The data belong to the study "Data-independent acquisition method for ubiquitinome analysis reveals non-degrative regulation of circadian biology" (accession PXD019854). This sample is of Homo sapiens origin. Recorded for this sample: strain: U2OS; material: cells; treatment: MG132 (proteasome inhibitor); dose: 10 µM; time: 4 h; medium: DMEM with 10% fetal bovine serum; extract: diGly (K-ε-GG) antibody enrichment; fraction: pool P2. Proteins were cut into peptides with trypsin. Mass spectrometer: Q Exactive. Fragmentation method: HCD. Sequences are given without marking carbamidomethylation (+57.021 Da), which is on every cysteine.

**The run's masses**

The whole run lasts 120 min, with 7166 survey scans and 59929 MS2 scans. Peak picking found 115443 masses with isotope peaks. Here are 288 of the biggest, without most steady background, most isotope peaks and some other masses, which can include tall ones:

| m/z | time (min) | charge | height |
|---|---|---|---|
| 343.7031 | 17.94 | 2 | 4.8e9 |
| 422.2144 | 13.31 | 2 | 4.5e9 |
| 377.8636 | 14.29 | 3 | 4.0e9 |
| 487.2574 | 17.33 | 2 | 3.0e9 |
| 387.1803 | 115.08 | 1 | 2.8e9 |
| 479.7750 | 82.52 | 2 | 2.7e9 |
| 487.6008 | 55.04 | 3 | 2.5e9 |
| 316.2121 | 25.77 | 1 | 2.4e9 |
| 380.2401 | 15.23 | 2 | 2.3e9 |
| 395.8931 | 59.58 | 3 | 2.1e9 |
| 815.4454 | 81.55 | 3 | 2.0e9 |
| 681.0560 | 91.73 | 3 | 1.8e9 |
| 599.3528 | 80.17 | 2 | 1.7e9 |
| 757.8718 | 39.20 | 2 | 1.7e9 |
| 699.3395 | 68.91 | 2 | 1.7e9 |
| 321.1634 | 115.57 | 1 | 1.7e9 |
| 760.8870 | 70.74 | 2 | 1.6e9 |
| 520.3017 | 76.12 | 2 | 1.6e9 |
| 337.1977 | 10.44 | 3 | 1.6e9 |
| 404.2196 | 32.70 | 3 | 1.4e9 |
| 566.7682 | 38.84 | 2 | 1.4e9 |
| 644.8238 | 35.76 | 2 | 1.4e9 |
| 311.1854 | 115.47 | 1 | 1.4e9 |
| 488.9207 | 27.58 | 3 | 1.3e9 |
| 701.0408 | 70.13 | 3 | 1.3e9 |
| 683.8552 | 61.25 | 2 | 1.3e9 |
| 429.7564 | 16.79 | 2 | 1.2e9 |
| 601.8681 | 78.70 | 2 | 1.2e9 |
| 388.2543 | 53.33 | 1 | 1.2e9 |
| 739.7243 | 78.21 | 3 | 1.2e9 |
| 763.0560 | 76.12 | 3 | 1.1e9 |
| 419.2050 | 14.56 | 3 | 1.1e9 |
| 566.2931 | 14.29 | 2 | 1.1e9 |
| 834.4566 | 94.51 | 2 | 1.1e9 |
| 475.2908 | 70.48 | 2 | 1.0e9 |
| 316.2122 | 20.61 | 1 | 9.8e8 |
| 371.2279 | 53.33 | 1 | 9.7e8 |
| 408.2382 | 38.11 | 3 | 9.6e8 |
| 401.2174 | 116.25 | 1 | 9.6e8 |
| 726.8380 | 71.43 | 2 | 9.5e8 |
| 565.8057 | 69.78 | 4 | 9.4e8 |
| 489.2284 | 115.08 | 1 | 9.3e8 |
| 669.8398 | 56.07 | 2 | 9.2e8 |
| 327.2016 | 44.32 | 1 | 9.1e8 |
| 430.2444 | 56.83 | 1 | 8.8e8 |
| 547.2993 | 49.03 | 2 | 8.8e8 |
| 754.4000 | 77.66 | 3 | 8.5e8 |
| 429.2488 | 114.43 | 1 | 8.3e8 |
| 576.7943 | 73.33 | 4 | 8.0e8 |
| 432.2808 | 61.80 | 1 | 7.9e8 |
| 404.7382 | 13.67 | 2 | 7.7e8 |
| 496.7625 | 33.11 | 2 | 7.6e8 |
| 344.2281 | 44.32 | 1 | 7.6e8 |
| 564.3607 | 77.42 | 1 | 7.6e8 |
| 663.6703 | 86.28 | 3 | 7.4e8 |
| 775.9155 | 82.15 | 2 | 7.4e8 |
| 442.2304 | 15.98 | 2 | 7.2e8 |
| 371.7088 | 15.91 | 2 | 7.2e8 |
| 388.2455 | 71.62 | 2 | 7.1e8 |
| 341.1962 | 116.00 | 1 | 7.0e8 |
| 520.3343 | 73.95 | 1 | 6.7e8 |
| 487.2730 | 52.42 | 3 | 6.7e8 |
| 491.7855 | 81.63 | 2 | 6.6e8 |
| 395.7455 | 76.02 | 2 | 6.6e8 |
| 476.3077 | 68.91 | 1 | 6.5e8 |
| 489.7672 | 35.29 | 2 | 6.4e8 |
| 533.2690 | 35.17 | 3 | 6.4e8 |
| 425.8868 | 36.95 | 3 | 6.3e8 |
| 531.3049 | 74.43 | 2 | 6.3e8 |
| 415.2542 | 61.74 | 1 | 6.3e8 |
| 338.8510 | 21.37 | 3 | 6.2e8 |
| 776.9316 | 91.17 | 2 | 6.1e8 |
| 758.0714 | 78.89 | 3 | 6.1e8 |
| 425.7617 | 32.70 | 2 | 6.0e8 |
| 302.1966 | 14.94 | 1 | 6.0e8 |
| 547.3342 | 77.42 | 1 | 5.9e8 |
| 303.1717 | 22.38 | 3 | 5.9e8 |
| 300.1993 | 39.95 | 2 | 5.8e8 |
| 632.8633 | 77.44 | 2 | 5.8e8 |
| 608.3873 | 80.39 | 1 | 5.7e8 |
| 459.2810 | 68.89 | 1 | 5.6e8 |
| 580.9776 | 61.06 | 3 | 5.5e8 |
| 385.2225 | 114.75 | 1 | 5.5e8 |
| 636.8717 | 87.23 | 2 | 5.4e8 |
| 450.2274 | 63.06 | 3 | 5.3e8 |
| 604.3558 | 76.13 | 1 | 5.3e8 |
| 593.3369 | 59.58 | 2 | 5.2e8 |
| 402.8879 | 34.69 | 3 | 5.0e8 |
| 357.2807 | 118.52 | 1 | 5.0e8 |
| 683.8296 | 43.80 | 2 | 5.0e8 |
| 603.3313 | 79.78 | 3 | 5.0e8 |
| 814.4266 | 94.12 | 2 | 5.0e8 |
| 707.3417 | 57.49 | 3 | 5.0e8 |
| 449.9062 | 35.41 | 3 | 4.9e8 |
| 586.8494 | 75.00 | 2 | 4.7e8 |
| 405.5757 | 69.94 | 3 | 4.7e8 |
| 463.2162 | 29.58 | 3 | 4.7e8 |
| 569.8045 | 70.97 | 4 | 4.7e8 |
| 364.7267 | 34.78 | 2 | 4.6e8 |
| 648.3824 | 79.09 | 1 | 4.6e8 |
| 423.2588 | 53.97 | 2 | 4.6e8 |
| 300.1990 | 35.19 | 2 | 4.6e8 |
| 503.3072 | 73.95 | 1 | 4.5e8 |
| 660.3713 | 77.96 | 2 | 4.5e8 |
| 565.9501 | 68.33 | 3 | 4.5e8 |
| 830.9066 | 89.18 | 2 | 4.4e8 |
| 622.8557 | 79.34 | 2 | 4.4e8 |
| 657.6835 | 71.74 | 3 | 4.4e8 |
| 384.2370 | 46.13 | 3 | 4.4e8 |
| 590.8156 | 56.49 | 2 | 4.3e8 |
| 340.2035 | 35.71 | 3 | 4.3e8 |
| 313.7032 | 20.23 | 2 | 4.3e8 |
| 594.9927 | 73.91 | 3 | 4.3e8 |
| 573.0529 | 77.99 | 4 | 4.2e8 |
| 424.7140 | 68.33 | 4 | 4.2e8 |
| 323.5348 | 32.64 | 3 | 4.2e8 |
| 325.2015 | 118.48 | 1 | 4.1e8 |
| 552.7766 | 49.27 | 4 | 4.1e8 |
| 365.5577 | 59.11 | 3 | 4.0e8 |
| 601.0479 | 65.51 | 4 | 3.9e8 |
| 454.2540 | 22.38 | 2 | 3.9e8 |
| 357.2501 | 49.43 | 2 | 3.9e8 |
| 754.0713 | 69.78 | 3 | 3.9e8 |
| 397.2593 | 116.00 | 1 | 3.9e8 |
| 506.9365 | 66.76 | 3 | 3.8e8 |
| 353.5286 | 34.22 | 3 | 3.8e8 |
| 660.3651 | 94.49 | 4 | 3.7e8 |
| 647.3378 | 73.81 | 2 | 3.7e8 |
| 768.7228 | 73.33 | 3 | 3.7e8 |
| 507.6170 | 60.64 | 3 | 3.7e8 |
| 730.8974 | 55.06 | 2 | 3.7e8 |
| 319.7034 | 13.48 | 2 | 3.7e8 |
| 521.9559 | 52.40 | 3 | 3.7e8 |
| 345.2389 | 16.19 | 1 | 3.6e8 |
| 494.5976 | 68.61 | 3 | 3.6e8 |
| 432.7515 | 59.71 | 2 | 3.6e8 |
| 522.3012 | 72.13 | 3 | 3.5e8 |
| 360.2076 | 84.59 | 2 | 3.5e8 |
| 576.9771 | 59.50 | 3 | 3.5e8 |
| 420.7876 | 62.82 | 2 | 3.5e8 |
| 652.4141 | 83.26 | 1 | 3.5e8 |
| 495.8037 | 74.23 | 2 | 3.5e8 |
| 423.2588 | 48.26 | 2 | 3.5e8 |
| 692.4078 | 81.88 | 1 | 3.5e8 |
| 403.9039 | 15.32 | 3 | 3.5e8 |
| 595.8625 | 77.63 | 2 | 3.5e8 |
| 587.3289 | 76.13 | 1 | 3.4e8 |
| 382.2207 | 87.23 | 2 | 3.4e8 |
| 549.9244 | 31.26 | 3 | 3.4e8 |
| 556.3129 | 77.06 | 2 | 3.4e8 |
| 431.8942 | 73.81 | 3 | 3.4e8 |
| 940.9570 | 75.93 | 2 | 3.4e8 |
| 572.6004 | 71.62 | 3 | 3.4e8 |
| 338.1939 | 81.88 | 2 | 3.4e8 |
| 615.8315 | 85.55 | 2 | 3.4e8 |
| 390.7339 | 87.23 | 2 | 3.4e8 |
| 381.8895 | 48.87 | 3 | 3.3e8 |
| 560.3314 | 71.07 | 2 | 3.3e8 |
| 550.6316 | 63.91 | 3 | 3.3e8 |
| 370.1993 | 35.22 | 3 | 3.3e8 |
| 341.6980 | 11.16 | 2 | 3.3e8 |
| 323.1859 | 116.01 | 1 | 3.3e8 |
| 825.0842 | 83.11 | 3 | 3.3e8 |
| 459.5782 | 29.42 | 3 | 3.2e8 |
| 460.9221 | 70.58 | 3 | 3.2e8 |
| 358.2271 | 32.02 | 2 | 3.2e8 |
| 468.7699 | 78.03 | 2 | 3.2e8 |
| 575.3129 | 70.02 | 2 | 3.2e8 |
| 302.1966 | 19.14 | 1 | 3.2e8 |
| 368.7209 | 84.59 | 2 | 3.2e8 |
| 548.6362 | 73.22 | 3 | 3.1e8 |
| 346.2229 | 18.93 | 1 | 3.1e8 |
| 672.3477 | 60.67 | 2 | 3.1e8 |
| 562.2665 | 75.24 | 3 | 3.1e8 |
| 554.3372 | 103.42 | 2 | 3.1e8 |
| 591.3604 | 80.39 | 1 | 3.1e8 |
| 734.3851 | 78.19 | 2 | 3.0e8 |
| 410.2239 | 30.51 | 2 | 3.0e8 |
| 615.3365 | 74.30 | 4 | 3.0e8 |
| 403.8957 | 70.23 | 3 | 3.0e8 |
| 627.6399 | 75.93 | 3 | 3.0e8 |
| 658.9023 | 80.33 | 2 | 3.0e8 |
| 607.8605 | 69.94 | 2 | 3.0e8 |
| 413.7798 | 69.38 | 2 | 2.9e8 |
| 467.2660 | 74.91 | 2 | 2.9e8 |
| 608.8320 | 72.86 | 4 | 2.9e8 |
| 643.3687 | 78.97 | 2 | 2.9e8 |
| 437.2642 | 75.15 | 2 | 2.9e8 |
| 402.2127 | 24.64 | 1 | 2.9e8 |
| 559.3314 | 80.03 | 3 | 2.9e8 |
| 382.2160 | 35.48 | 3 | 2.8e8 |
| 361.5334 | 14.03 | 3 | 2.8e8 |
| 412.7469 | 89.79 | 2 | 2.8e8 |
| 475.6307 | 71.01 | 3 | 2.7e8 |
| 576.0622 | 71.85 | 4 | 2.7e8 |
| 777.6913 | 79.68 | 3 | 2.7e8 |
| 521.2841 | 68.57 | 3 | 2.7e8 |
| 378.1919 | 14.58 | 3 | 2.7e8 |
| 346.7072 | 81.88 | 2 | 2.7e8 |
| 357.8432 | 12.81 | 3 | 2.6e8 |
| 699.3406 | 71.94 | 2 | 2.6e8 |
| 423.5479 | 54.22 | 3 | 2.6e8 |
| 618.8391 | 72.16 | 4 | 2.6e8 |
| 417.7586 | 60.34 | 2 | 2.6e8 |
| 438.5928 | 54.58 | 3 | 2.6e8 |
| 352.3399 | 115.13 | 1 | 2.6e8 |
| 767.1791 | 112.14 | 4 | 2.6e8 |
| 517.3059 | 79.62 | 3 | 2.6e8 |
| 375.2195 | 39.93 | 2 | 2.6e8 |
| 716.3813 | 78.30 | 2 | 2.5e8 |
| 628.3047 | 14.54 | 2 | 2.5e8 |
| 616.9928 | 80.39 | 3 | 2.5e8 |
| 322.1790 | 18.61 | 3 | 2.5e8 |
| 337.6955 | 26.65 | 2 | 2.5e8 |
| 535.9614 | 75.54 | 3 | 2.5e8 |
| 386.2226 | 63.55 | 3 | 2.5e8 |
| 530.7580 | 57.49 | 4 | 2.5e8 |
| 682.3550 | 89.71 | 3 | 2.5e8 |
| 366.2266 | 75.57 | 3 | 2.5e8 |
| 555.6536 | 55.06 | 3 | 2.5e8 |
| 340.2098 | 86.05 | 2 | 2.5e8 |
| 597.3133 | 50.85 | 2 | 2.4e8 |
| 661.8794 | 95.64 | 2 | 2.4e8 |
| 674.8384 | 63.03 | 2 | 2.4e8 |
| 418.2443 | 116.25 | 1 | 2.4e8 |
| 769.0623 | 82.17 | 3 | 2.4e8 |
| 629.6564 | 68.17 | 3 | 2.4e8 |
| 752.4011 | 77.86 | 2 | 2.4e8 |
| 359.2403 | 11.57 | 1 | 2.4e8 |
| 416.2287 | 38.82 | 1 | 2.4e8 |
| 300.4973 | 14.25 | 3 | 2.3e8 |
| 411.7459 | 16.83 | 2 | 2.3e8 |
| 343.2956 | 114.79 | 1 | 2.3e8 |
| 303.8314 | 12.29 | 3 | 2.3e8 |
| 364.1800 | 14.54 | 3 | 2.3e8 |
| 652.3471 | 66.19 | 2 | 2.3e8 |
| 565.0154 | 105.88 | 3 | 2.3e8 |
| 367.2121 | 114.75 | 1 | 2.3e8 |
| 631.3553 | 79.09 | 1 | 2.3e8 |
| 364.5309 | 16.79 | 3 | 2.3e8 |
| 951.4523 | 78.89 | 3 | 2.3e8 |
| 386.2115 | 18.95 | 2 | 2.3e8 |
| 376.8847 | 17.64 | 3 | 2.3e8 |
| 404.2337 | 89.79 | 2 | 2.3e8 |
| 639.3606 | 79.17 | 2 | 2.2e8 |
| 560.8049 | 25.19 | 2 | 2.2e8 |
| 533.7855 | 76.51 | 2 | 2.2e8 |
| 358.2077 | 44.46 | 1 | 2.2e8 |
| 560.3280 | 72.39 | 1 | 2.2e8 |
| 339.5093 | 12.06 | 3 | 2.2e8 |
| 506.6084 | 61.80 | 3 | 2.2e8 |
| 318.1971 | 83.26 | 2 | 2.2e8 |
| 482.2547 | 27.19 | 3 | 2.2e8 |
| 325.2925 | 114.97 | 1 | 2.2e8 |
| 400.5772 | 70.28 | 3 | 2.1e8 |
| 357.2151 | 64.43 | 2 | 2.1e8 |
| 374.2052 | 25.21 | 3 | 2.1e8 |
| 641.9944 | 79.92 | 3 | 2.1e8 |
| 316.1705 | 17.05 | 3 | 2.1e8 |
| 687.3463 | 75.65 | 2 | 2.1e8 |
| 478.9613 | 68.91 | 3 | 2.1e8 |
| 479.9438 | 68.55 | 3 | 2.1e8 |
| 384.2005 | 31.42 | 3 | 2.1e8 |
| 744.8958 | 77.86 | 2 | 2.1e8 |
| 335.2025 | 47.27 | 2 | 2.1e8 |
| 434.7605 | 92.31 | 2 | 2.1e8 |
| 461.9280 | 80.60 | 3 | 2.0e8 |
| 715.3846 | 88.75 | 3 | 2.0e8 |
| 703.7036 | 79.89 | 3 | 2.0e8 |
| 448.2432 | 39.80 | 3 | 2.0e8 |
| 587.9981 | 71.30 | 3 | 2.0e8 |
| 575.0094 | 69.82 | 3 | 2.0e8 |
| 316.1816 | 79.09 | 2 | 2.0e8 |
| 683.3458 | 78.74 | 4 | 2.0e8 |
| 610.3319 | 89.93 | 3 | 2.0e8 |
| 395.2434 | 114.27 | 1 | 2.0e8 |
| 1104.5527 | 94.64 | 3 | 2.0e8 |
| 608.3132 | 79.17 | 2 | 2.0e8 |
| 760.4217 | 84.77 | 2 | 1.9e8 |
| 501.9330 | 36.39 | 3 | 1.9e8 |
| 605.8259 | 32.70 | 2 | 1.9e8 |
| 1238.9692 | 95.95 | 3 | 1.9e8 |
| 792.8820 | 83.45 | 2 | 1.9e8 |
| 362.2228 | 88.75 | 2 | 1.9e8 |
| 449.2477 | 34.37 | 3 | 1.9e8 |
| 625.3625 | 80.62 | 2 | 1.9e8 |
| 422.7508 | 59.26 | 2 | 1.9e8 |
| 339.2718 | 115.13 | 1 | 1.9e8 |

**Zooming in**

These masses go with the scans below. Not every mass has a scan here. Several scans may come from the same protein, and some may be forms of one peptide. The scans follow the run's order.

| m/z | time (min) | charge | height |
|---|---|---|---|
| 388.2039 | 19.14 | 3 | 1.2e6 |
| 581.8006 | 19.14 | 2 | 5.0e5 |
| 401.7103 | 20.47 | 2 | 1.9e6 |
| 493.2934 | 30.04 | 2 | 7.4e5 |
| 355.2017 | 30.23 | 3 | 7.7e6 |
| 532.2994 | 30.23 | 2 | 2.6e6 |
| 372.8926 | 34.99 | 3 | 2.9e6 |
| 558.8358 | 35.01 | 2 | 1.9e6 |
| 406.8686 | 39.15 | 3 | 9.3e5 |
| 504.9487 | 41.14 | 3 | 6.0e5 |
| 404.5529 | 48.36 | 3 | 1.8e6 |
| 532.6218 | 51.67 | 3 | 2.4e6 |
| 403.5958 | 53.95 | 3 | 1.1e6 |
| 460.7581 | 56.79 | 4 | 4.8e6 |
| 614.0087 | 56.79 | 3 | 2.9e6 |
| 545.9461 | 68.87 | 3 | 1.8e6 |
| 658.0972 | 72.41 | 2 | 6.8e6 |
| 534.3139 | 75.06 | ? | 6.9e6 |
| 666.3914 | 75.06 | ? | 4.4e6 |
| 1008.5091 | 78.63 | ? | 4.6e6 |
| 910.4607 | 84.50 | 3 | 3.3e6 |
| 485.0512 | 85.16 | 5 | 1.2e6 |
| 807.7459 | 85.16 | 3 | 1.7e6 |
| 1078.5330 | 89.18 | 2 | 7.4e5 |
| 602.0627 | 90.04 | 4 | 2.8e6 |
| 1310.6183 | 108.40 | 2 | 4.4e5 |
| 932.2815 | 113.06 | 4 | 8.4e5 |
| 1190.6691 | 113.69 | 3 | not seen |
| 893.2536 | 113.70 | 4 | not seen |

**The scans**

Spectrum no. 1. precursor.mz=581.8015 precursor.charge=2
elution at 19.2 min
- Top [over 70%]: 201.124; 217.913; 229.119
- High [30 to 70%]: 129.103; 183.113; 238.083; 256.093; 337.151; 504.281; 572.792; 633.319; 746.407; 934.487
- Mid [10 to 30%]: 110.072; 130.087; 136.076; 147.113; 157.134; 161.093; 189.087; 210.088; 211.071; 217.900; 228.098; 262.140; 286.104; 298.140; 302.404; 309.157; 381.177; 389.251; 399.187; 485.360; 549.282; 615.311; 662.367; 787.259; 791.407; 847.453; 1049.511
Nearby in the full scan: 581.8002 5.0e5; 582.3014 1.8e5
Best match: LDSTLEK(+114.04)DK (99%)
Ions assigned:
m/z 129.103: y1-H2O
m/z 130.087: y1-NH3
m/z 147.113: y1
m/z 161.093: int. ST-CO
m/z 189.087: int. ST
m/z 201.124: a2
m/z 229.119: b2
m/z 262.140: y2
m/z 298.140: b3-H2O
m/z 399.187: b4-H2O
m/z 504.281: y3
m/z 572.792: prec-H2O^2+
m/z 615.311: y4-H2O
m/z 633.319: y4
m/z 746.407: y5
m/z 847.453: y6
m/z 934.487: y7
m/z 1049.511: y8

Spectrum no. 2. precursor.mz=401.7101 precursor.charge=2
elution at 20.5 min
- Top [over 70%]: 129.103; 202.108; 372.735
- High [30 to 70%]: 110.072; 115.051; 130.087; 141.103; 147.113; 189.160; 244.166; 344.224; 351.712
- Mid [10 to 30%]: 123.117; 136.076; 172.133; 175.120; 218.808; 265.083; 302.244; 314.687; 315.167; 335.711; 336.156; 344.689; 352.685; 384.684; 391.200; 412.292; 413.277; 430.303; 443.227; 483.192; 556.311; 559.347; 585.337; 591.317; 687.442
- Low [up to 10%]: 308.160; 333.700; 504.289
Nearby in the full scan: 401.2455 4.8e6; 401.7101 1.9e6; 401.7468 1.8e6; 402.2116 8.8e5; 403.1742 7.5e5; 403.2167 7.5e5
Best match: NPSLM(+15.99)PK (99%)
Ions assigned:
m/z 129.103: y1-H2O
m/z 130.087: y1-NH3
m/z 147.113: y1
m/z 244.166: y2
m/z 344.689: y6^2+
m/z 391.200: y3
m/z 504.289: y4
m/z 591.317: y5

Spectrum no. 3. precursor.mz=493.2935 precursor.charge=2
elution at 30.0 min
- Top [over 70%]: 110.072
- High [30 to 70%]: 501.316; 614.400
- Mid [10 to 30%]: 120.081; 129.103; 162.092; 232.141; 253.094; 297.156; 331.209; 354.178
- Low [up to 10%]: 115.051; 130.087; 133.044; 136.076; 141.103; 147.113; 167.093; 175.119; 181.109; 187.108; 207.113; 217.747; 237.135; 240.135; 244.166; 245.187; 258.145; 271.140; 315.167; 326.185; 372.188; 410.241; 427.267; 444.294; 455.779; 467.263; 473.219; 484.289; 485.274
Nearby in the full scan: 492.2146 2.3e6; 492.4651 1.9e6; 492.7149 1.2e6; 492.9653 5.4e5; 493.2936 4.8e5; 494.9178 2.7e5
Best match: EK(+114.04)IGIVGR (65%) or EK(+114.04)LGIVGR (35%)
The sequence fits with Ile and with Leu.
Ions assigned (first sequence):
m/z 175.119: y1
m/z 232.141: y2
m/z 331.209: y3
m/z 354.178: b2-H2O
m/z 372.188: b2
m/z 427.267: y4-NH3
m/z 444.294: y4
m/z 467.263: b3-H2O
m/z 484.289: prec-H2O^2+
m/z 485.274: b3
m/z 501.316: y5
m/z 614.400: y6

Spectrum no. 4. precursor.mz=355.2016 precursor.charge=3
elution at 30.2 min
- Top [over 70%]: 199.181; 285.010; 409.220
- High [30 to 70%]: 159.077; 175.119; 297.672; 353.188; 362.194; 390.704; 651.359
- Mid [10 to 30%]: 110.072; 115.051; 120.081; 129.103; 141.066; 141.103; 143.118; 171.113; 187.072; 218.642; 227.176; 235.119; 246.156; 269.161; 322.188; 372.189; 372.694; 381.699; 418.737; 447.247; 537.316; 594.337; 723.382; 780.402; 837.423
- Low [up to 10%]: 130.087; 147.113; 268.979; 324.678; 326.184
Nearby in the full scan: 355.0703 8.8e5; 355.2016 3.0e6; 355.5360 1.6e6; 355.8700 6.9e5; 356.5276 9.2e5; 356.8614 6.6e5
Best match: IIGEK(+114.04)SFR (99%)
Ions assigned:
m/z 120.081: imm(F)
m/z 143.118: int. IG-CO
m/z 159.077: int. GE-CO
m/z 171.113: int. IG
m/z 175.119: y1
m/z 187.072: int. GE
m/z 199.181: a2
m/z 227.176: b2
m/z 322.188: y2
m/z 326.184: y4^2+
m/z 372.189: int. EK(+114.04)
m/z 381.699: y5-H2O^2+
m/z 390.704: y5^2+
m/z 409.220: y3
m/z 651.359: y4
m/z 780.402: y5
m/z 837.423: y6

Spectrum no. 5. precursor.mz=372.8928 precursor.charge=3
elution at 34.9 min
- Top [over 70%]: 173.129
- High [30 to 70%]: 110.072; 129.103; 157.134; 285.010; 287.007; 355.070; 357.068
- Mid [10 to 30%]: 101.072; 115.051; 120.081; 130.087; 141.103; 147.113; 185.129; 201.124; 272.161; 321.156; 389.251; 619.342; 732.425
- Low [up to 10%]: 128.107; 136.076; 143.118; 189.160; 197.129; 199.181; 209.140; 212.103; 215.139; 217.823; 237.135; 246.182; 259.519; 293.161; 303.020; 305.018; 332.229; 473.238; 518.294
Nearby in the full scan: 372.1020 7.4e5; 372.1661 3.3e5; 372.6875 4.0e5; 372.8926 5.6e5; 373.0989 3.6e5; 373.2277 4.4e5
Best match: TVALLTEK(+114.04)K (99%)
Ions assigned:
m/z 129.103: y1-H2O
m/z 130.087: y1-NH3
m/z 147.113: y1
m/z 173.129: a2
m/z 201.124: b2
m/z 272.161: b3
m/z 389.251: y2
m/z 473.238: int. TEK(+114.04)
m/z 518.294: y3
m/z 619.342: y4
m/z 732.425: y5

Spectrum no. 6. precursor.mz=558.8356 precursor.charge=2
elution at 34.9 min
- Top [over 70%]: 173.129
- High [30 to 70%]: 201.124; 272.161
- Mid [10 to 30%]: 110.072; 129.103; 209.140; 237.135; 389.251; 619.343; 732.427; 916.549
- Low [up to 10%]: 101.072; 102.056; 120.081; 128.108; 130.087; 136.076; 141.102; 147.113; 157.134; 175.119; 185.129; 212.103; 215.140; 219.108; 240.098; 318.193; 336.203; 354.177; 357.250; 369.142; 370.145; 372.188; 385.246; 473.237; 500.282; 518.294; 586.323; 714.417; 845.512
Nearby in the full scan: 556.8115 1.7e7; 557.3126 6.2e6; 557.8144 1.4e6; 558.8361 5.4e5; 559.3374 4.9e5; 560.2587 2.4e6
Same neutral mass as scan 5, at another charge and at about the same time. Shared peaks include that scan's b2, b3, y1, y2, y3, y4 and y5.
Best match: TVALLTEK(+114.04)K (99%)
Ions assigned:
m/z 102.056: imm(E)
m/z 129.103: y1-H2O
m/z 130.087: y1-NH3
m/z 147.113: y1
m/z 157.134: int. AL-CO
m/z 173.129: a2
m/z 185.129: int. AL
m/z 201.124: b2
m/z 215.140: int. LT
m/z 272.161: b3
m/z 354.177: int. EK(+114.04)-H2O
m/z 357.250: a4
m/z 372.188: int. EK(+114.04)
m/z 385.246: b4
m/z 389.251: y2
m/z 473.237: int. TEK(+114.04)
m/z 500.282: y3-H2O
m/z 518.294: y3
m/z 586.323: int. LTEK(+114.04)
m/z 619.343: y4
m/z 714.417: y5-H2O
m/z 732.427: y5
m/z 845.512: y6
m/z 916.549: y7

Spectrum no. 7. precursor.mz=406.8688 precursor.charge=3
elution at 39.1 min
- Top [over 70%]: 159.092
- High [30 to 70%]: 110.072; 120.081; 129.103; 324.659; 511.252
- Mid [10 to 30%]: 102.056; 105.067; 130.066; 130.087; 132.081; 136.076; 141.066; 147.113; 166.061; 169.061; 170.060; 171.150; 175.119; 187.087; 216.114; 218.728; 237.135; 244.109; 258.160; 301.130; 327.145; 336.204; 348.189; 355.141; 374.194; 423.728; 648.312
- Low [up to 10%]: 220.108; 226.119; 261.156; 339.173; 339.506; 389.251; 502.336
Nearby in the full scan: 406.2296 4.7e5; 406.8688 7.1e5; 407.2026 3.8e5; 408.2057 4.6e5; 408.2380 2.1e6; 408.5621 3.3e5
Best match: EGWVVHYSNK (99%)
Ions assigned:
m/z 102.056: a1
m/z 110.072: imm(H)
m/z 129.103: y1-H2O
m/z 130.087: y1-NH3
m/z 136.076: imm(Y)
m/z 147.113: y1
m/z 159.092: imm(W)
m/z 169.061: b2-H2O
m/z 216.114: int. GW-CO
m/z 237.135: int. VH
m/z 244.109: int. GW
m/z 261.156: y2
m/z 301.130: int. HY
m/z 324.659: y5^2+
m/z 336.204: int. VVH
m/z 348.189: y3
m/z 355.141: b3-H2O
m/z 374.194: y6^2+
m/z 423.728: y7^2+
m/z 511.252: y4
m/z 648.312: y5

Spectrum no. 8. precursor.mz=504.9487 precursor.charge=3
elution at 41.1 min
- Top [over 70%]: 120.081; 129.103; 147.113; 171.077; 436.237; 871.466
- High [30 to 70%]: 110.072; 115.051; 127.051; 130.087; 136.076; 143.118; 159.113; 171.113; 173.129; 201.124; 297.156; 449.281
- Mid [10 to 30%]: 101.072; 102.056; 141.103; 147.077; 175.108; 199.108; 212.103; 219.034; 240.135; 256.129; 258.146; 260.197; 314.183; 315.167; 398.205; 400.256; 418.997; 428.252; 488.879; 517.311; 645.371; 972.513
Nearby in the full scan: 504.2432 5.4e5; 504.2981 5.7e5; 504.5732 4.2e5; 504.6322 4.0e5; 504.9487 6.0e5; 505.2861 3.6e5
Best match: ISGLGLTPEQK(+114.04)QK (90%)
Ions assigned:
m/z 101.072: imm(Q)
m/z 102.056: imm(E)
m/z 129.103: y1-H2O
m/z 130.087: y1-NH3
m/z 147.113: y1
m/z 173.129: a2
m/z 201.124: b2
m/z 240.135: b3-H2O
m/z 258.146: b3
m/z 315.167: int. SGLG
m/z 400.256: a5
m/z 428.252: b5
m/z 436.237: y6^2+
m/z 517.311: y3
m/z 645.371: y4
m/z 871.466: y6
m/z 972.513: y7

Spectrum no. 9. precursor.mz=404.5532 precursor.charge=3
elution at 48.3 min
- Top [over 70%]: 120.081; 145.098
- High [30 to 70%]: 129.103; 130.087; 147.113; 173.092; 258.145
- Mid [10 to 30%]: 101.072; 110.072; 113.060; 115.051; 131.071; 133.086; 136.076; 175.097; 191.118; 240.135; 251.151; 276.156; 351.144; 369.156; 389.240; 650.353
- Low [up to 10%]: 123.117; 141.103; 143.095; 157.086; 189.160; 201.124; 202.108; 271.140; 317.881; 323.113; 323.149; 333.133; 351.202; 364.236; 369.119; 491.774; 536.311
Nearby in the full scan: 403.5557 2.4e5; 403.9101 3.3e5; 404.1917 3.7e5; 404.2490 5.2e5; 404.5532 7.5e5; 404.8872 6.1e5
Best match: TAFK(+114.04)NFIEK (99%)
Ions assigned:
m/z 120.081: imm(F)
m/z 129.103: y1-H2O
m/z 130.087: y1-NH3
m/z 145.098: a2
m/z 147.113: y1
m/z 173.092: b2
m/z 258.145: y2-H2O
m/z 276.156: y2
m/z 389.240: y3
m/z 536.311: y4
m/z 650.353: y5

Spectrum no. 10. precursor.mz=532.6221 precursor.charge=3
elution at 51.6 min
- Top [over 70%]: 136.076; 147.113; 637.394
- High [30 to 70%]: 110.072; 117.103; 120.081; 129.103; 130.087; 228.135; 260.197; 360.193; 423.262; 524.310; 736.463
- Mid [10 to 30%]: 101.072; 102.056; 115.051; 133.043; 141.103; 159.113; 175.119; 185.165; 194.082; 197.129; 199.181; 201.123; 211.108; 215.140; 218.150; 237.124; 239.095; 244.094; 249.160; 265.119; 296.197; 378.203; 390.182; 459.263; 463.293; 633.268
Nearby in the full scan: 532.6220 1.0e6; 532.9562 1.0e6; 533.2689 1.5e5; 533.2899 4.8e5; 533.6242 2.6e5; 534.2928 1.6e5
Best match: VQK(+114.04)M(+15.99)NEVLTYIK (99%)
Ions assigned:
m/z 101.072: imm(Q)
m/z 102.056: imm(E)
m/z 129.103: y1-H2O
m/z 130.087: y1-NH3
m/z 136.076: imm(Y)
m/z 147.113: y1
m/z 197.129: int. LT-H2O
m/z 211.108: b2-NH3
m/z 215.140: int. LT
m/z 228.135: b2
m/z 237.124: int. TY-CO
m/z 244.094: int. NE
m/z 260.197: y2
m/z 265.119: int. TY
m/z 360.193: int. LTY-H2O
m/z 378.203: int. LTY
m/z 390.182: int. K(+114.04)M(+15.99)
m/z 423.262: y3
m/z 524.310: y4
m/z 633.268: int. K(+114.04)M(+15.99)NE
m/z 637.394: y5
m/z 736.463: y6

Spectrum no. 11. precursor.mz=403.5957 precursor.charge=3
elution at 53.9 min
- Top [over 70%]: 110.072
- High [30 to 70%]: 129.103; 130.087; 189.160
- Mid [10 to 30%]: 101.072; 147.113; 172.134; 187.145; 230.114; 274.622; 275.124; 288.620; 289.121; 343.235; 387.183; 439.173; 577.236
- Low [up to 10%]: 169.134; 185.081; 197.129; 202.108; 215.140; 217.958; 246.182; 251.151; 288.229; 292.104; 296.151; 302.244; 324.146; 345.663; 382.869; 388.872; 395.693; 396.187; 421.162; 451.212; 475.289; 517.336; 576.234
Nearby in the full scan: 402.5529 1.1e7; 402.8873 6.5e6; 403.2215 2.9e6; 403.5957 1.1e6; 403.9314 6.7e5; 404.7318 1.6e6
Best match: LGQK(+114.04)VLIPVK (60%)
Ions assigned:
m/z 101.072: imm(Q)
m/z 129.103: y1-H2O
m/z 130.087: y1-NH3
m/z 147.113: y1
m/z 246.182: y2
m/z 343.235: y3

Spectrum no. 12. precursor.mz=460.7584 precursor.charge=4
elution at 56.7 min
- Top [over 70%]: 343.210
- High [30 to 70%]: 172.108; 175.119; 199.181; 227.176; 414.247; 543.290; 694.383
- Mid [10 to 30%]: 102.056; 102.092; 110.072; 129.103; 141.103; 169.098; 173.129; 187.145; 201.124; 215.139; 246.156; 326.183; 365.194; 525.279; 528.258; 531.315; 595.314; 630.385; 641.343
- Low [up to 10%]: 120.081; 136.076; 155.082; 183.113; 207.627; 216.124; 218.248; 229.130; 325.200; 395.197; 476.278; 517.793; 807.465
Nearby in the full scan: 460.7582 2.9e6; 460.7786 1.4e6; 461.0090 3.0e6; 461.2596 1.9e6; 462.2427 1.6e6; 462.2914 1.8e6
Best match: INHYIK(+114.04)TLSLEAPAR (99%)
Ions assigned:
m/z 102.056: imm(E)
m/z 110.072: imm(H)
m/z 136.076: imm(Y)
m/z 141.103: int. AP-CO
m/z 169.098: int. AP
m/z 172.108: y3^2+
m/z 173.129: int. LS-CO
m/z 175.119: y1
m/z 183.113: int. LS-H2O
m/z 187.145: int. TL-CO
m/z 201.124: int. LS
m/z 207.627: y4^2+
m/z 215.139: int. TL
m/z 229.130: y2-NH3
m/z 246.156: y2
m/z 325.200: y3-H2O
m/z 326.183: y3-NH3
m/z 343.210: y3
m/z 365.194: b3
m/z 414.247: y4
m/z 525.279: y5-H2O
m/z 528.258: b4
m/z 543.290: y5
m/z 641.343: b5

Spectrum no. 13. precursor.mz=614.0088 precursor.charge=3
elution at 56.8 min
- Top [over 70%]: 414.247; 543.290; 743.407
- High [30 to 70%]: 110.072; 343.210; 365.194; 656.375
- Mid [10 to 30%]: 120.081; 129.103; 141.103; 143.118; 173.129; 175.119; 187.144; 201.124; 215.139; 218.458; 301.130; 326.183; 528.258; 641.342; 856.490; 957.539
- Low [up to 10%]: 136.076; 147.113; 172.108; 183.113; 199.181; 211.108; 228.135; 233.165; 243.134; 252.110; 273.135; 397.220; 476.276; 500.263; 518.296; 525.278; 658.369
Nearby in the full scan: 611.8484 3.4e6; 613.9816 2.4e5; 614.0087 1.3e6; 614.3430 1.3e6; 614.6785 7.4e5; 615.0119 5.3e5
Same neutral mass as scan 12, at another charge and at about the same time. Shared peaks include scan 12's b3, b4, b5, y1, y3, y3^2+, y4 and y5.
Best match: INHYIK(+114.04)TLSLEAPAR (99%)
Ions assigned:
m/z 110.072: imm(H)
m/z 136.076: imm(Y)
m/z 172.108: y3^2+
m/z 173.129: int. LS-CO
m/z 175.119: y1
m/z 183.113: int. LS-H2O
m/z 187.144: int. TL-CO
m/z 201.124: int. LS
m/z 211.108: b2-NH3
m/z 215.139: int. TL
m/z 228.135: b2
m/z 243.134: int. LE
m/z 252.110: int. NH
m/z 273.135: int. HY-CO
m/z 301.130: int. HY
m/z 326.183: y3-NH3
m/z 343.210: y3
m/z 365.194: b3
m/z 397.220: y4-NH3
m/z 414.247: y4
m/z 500.263: a4
m/z 525.278: y5-H2O
m/z 528.258: b4
m/z 543.290: y5
m/z 641.342: b5
m/z 656.375: y6
m/z 743.407: y7
m/z 856.490: y8
m/z 957.539: y9

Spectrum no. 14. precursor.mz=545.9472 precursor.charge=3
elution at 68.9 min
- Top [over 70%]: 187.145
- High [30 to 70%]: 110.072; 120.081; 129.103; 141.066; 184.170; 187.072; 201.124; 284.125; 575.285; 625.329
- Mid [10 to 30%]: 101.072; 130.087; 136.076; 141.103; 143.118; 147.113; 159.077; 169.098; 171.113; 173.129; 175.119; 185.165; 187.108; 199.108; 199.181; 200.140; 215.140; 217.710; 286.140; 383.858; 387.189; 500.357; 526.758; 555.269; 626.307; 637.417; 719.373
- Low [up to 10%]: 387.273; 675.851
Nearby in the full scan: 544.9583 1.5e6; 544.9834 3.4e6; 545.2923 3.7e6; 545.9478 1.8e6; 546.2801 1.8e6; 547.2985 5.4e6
Best match: not identified

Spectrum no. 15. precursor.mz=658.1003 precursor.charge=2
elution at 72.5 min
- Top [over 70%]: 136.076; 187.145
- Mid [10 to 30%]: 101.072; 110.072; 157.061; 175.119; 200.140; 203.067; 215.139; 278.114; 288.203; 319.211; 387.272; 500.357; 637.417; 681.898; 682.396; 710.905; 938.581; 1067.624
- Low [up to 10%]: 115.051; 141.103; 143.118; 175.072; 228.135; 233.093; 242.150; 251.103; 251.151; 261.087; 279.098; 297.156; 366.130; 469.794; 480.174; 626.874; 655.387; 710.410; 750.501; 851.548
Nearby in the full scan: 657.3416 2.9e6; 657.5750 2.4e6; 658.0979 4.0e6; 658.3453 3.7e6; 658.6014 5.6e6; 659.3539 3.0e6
Best match: no reliable match

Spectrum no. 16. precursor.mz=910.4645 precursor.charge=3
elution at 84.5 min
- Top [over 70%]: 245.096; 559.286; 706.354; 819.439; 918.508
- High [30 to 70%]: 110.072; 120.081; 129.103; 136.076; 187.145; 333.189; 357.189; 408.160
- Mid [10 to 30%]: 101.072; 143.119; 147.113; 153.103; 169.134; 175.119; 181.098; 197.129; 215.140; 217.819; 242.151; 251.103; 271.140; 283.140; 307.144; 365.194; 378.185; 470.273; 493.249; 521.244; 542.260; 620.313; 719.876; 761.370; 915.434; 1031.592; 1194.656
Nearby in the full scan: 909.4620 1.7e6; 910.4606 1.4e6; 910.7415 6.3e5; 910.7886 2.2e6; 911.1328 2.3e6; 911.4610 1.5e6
Best match: NK(+114.04)LQSYVDAGTPM(+15.99)YLVIFPEGTR (90%)
Ions assigned:
m/z 101.072: imm(Q)
m/z 120.081: imm(F)
m/z 136.076: imm(Y)
m/z 175.119: y1
m/z 242.151: int. LQ
m/z 245.096: int. PM(+15.99)
m/z 251.103: int. SY
m/z 271.140: y5-H2O^2+
m/z 333.189: y3
m/z 357.189: b2
m/z 408.160: int. PM(+15.99)Y
m/z 470.273: b3
m/z 521.244: int. PM(+15.99)YL
m/z 542.260: y5-NH3
m/z 559.286: y5
m/z 620.313: int. PM(+15.99)YLV
m/z 706.354: y6
m/z 719.876: y12^2+
m/z 819.439: y7
m/z 918.508: y8
m/z 1031.592: y9
m/z 1194.656: y10

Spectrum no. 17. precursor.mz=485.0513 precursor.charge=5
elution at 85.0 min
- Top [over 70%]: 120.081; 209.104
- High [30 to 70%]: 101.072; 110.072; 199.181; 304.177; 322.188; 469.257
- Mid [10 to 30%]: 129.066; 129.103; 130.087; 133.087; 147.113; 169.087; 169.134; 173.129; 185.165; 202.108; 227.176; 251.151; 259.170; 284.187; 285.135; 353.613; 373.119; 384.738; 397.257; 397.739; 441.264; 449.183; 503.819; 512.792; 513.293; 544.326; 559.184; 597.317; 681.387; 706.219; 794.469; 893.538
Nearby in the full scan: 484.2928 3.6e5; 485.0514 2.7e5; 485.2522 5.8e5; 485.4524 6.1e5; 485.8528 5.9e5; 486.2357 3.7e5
Best match: HALFQPCDGEM(+15.99)IIVLHFHLK (99%)
Ions assigned:
m/z 101.072: imm(Q)
m/z 110.072: imm(H)
m/z 120.081: imm(F)
m/z 129.103: y1-H2O
m/z 130.087: y1-NH3
m/z 147.113: y1
m/z 199.181: int. II-CO
m/z 209.104: b2
m/z 227.176: int. II
m/z 251.151: int. LH
m/z 285.135: int. HF
m/z 304.177: b3-H2O
m/z 322.188: b3
m/z 373.119: int. PCD
m/z 397.257: y3
m/z 397.739: y6^2+
m/z 441.264: a4
m/z 469.257: b4
m/z 503.819: y8^2+
m/z 544.326: y4
m/z 559.184: int. PCDGE
m/z 597.317: b5
m/z 681.387: y5
m/z 706.219: int. PCDGEM(+15.99)
m/z 794.469: y6
m/z 893.538: y7

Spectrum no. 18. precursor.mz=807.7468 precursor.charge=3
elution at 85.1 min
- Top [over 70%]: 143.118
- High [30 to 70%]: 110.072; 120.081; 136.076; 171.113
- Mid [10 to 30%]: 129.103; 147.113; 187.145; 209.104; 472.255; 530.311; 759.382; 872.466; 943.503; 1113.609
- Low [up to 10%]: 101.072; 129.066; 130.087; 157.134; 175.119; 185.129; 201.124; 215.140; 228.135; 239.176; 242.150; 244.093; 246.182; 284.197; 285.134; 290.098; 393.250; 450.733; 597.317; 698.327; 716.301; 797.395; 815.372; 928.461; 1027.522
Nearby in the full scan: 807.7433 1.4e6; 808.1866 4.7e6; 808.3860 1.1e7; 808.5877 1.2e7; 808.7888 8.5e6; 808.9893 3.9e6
The same neutral mass as scan 17, at another charge and at about the same time. The peaks in common include scan 17's b2, b5 and y1.
Best match: HALFQPCDGEM(+15.99)IIVLHFHLK (60%)
Ions assigned:
m/z 101.072: imm(Q)
m/z 110.072: imm(H)
m/z 120.081: imm(F)
m/z 129.103: y1-H2O
m/z 130.087: y1-NH3
m/z 147.113: y1
m/z 209.104: b2
m/z 597.317: b5

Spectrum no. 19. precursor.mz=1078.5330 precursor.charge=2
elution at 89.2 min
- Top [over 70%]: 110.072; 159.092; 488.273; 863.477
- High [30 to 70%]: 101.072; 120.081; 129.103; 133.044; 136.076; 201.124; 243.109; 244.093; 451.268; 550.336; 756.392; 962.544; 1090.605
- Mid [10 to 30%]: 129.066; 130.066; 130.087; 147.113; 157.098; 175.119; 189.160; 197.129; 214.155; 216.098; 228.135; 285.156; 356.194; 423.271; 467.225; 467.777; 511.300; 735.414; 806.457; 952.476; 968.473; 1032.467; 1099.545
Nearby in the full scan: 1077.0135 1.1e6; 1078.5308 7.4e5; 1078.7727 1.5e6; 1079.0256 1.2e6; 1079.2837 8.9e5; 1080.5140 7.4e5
Best match: not identified

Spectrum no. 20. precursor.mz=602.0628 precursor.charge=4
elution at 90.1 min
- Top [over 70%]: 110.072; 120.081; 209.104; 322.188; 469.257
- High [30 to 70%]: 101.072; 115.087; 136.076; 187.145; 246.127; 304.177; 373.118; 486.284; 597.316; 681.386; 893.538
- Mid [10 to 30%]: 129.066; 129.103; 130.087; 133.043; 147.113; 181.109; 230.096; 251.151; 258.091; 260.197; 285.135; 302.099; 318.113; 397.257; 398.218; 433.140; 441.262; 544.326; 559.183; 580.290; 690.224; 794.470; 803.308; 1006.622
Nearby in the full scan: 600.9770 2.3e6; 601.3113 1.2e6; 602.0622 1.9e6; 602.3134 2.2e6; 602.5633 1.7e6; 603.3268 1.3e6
Compared with scan 17, this peptide measures about 16.00 Da lighter. Recurring here: that scan's b4, b5, y1, y3, y4, y5, y6 and y7.
Best match: HALFQPCDGEMIIVLHFHLK (99%)
Ions assigned:
m/z 101.072: imm(Q)
m/z 110.072: imm(H)
m/z 120.081: imm(F)
m/z 129.103: y1-H2O
m/z 130.087: y1-NH3
m/z 133.043: imm(C(cam))
m/z 147.113: y1
m/z 181.109: a2
m/z 209.104: b2
m/z 230.096: int. PC-CO
m/z 251.151: int. LH
m/z 258.091: int. PC
m/z 260.197: y2
m/z 285.135: int. HF
m/z 302.099: int. DGE
m/z 304.177: b3-H2O
m/z 318.113: int. GEM
m/z 322.188: b3
m/z 373.118: int. PCD
m/z 397.257: y3
m/z 398.218: int. LHF
m/z 433.140: int. DGEM
m/z 441.262: a4
m/z 469.257: b4
m/z 544.326: y4
m/z 559.183: int. PCDGE
m/z 580.290: b5-NH3
m/z 597.316: b5
m/z 681.386: y5
m/z 690.224: int. PCDGEM
m/z 794.470: y6
m/z 893.538: y7
m/z 1006.622: y8

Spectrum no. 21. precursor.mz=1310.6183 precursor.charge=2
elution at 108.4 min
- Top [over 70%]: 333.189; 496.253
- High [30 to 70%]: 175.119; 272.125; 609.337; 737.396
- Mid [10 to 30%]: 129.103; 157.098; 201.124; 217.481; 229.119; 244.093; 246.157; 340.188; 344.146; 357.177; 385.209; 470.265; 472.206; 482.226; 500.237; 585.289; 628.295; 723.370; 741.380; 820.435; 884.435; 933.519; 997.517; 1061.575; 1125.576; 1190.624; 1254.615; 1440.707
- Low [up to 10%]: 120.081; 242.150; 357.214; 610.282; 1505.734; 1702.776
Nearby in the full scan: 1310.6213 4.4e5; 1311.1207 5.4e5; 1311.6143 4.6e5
Best match: GVDLDQLLDM(+15.99)SYEQLM(+15.99)QLYSAR (99%)
Ions assigned:
m/z 129.103: a2
m/z 157.098: b2
m/z 175.119: y1
m/z 201.124: int. DL-CO
m/z 229.119: int. DL
m/z 242.150: int. QL
m/z 244.093: int. DQ
m/z 246.157: y2
m/z 272.125: b3
m/z 333.189: y3
m/z 344.146: int. DLD
m/z 357.177: int. LDQ
m/z 357.214: a4
m/z 385.209: b4
m/z 470.265: int. LDQL
m/z 472.206: int. DLDQ
m/z 482.226: b5-H2O
m/z 496.253: y4
m/z 500.237: b5
m/z 609.337: y5
m/z 610.282: b6-H2O
m/z 628.295: b6
m/z 723.370: b7-H2O
m/z 737.396: y6
m/z 741.380: b7
m/z 820.435: y7-CH4SO
m/z 884.435: y7
m/z 933.519: y8-CH4SO
m/z 997.517: y8
m/z 1061.575: y9-CH4SO
m/z 1125.576: y9
m/z 1190.624: y10-CH4SO
m/z 1254.615: y10
m/z 1440.707: y12-CH4SO
m/z 1702.776: y14-CH4SO

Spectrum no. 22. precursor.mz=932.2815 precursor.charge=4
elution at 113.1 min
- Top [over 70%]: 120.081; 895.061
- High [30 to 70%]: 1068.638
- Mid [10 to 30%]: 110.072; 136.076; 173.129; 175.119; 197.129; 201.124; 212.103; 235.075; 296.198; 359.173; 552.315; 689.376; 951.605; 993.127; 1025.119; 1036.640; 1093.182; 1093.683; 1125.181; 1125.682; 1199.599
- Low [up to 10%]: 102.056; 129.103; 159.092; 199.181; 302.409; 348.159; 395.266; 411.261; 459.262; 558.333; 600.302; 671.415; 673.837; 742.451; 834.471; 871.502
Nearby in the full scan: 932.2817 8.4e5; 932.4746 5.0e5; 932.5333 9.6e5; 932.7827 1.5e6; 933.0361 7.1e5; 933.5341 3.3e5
Best match: VPVVYIAESDGSFLLSM(+15.99)LPTVLIIAFLLYTIRR (90%)
Ions assigned:
m/z 102.056: imm(E)
m/z 120.081: imm(F)
m/z 136.076: imm(Y)
m/z 173.129: int. LS-CO
m/z 175.119: y1
m/z 197.129: b2
m/z 201.124: int. LS
m/z 235.075: int. SM(+15.99)
m/z 296.198: b3
m/z 348.159: int. LSM(+15.99)
m/z 395.266: b4
m/z 411.261: int. LPTV
m/z 459.262: int. PVVY
m/z 558.333: b5
m/z 671.415: b6
m/z 742.451: b7
m/z 871.502: b8
m/z 895.061: y15^2+
m/z 951.605: y16^2+
m/z 993.127: y17-CH4SO^2+
m/z 1025.119: y17^2+
m/z 1036.640: y18-CH4SO^2+
m/z 1068.638: y18^2+
m/z 1093.182: y19-CH4SO^2+
m/z 1093.683: y19-CH4SO^2+ isotope
m/z 1125.181: y19^2+
m/z 1125.682: y19^2+ isotope
m/z 1199.599: b12-H2O

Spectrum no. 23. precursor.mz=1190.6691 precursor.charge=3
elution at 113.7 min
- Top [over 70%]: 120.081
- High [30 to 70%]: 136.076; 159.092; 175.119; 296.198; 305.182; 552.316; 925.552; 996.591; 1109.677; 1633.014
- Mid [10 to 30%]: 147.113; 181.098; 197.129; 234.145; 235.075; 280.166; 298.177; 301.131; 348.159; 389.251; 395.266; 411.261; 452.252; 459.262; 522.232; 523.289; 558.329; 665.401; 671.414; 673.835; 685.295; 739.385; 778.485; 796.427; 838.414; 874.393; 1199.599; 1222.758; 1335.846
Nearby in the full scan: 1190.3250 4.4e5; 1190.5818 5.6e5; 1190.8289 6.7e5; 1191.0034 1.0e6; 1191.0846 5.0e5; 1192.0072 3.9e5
Against scan 22, this peptide measures about 156.11 Da lighter. The peaks in common include that scan's b2, b3, b4, b5, b6 and y1.
Best match: VPVVYIAESDGSFLLSM(+15.99)LPTVLIIAFLLYTIR (99%)
Ions assigned:
m/z 120.081: imm(F)
m/z 136.076: imm(Y)
m/z 175.119: y1
m/z 197.129: b2
m/z 235.075: int. SM(+15.99)
m/z 280.166: int. PTV-H2O
m/z 296.198: b3
m/z 298.177: int. PTV
m/z 348.159: int. LSM(+15.99)
m/z 389.251: y3
m/z 395.266: b4
m/z 411.261: int. LPTV
m/z 459.262: int. PVVY
m/z 552.316: y4
m/z 558.329: b5
m/z 665.401: y5
m/z 671.414: b6
m/z 778.485: y6
m/z 925.552: y7
m/z 996.591: y8
m/z 1109.677: y9
m/z 1199.599: b12-H2O
m/z 1222.758: y10
m/z 1335.846: y11
m/z 1633.014: y14

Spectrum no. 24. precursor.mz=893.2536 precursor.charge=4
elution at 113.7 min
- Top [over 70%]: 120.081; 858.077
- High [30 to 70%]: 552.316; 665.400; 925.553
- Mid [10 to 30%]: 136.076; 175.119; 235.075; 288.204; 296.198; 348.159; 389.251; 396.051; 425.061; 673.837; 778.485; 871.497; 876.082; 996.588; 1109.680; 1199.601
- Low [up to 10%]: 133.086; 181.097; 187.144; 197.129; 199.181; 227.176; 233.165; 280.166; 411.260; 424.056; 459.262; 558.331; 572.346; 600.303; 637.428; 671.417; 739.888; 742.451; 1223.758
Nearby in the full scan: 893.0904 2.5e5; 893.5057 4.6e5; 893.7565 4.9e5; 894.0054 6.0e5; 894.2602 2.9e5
The same neutral mass as scan 23, in a different charge state and at about the same time. The peaks in common include scan 23's y1, y3, y4, y5, y6, y7, y8 and y9.
Best match: VPVVYIAESDGSFLLSM(+15.99)LPTVLIIAFLLYTIR (90%)
Ions assigned:
m/z 120.081: imm(F)
m/z 136.076: imm(Y)
m/z 175.119: y1
m/z 197.129: b2
m/z 199.181: int. LL-CO
m/z 227.176: int. LL
m/z 235.075: int. SM(+15.99)
m/z 288.204: y2
m/z 296.198: b3
m/z 348.159: int. LSM(+15.99)
m/z 389.251: y3
m/z 411.260: int. LPTV
m/z 459.262: int. PVVY
m/z 552.316: y4
m/z 558.331: b5
m/z 572.346: int. PVVYI
m/z 637.428: int. PTVLII
m/z 665.400: y5
m/z 671.417: b6
m/z 742.451: b7
m/z 778.485: y6
m/z 871.497: b8
m/z 925.553: y7
m/z 996.588: y8
m/z 1109.680: y9
m/z 1199.601: b12-H2O

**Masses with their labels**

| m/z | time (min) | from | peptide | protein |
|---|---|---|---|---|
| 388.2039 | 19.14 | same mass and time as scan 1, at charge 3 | LDSTLEK(+114.04)DK | AFG3L2 |
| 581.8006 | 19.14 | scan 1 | LDSTLEK(+114.04)DK | AFG3L2 |
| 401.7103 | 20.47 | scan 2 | NPSLM(+15.99)PK | SUPT16H |
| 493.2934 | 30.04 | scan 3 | EK(+114.04)IGIVGR (I or L uncertain) | ABCC5 (or a close relative) |
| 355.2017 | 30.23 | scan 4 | IIGEK(+114.04)SFR | PRKD2 (or a close relative) |
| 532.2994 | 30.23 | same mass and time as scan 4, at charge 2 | IIGEK(+114.04)SFR | PRKD2 (or a close relative) |
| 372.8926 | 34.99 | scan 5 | TVALLTEK(+114.04)K | AFG3L2 |
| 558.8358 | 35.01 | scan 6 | TVALLTEK(+114.04)K | AFG3L2 |
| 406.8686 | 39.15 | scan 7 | EGWVVHYSNK | PRKD2 |
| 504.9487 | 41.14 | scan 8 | ISGLGLTPEQK(+114.04)QK | AIFM1 |
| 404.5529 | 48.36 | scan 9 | TAFK(+114.04)NFIEK | SUPT16H |
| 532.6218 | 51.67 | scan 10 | VQK(+114.04)M(+15.99)NEVLTYIK | ABCC5 |
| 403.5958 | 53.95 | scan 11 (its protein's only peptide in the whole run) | LGQK(+114.04)VLIPVK (uncertain) | KHDRBS3, if the peptide is right (rests on one peptide) |
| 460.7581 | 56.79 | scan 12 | INHYIK(+114.04)TLSLEAPAR | ABCC5 |
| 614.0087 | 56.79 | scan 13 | INHYIK(+114.04)TLSLEAPAR | ABCC5 |
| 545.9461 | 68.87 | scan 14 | unknown | - |
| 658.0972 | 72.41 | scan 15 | unknown | - |
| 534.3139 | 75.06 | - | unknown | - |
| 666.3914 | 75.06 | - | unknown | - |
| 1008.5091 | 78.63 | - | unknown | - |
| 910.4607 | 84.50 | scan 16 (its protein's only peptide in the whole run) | NK(+114.04)LQSYVDAGTPM(+15.99)YLVIFPEGTR | AGPAT5 (rests on one peptide) |
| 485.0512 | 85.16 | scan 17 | HALFQPCDGEM(+15.99)IIVLHFHLK | SUPT16H |
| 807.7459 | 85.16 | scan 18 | HALFQPCDGEM(+15.99)IIVLHFHLK (uncertain) | SUPT16H, if the peptide is right |
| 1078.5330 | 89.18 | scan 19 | unknown | - |
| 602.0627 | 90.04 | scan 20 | HALFQPCDGEMIIVLHFHLK | SUPT16H |
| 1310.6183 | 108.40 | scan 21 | GVDLDQLLDM(+15.99)SYEQLM(+15.99)QLYSAR | RPS15 |
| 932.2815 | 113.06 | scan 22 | VPVVYIAESDGSFLLSM(+15.99)LPTVLIIAFLLYTIRR | AFG3L2 |
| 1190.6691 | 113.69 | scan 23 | VPVVYIAESDGSFLLSM(+15.99)LPTVLIIAFLLYTIR | AFG3L2 |
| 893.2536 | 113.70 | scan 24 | VPVVYIAESDGSFLLSM(+15.99)LPTVLIIAFLLYTIR | AFG3L2 |

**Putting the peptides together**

- Scans 1, 5, 6, 22, 23 and 24: 4 peptides of Mitochondrial inner membrane m-AAA protease component AFG3L2 (AFG3L2, Q9Y4W6). These scans cover residues 241-273, 496-504 and 712-720 of its 797 residues.
- Scans 2, 9, 17 and 20: 3 peptides of FACT complex subunit SPT16 (SUPT16H, Q9Y5B9). These scans cover residues 514-520, 706-725 and 778-786 of its 1047 residues. Scan 18 may belong here too.
- Scans 3, 10, 12 and 13: 3 peptides of ATP-binding cassette sub-family C member 5 (ABCC5, O15440). These scans cover residues 355-366, 1163-1177 and 1221-1228 of its 1437 residues. 1 of the peptides could also come from a close relative.
- Scans 4 and 7: 2 peptides of Serine/threonine-protein kinase D2 (PRKD2, Q9BZL6). These scans cover residues 401-410 and 701-708 of its 878 residues. 1 of the peptides could also come from a close relative.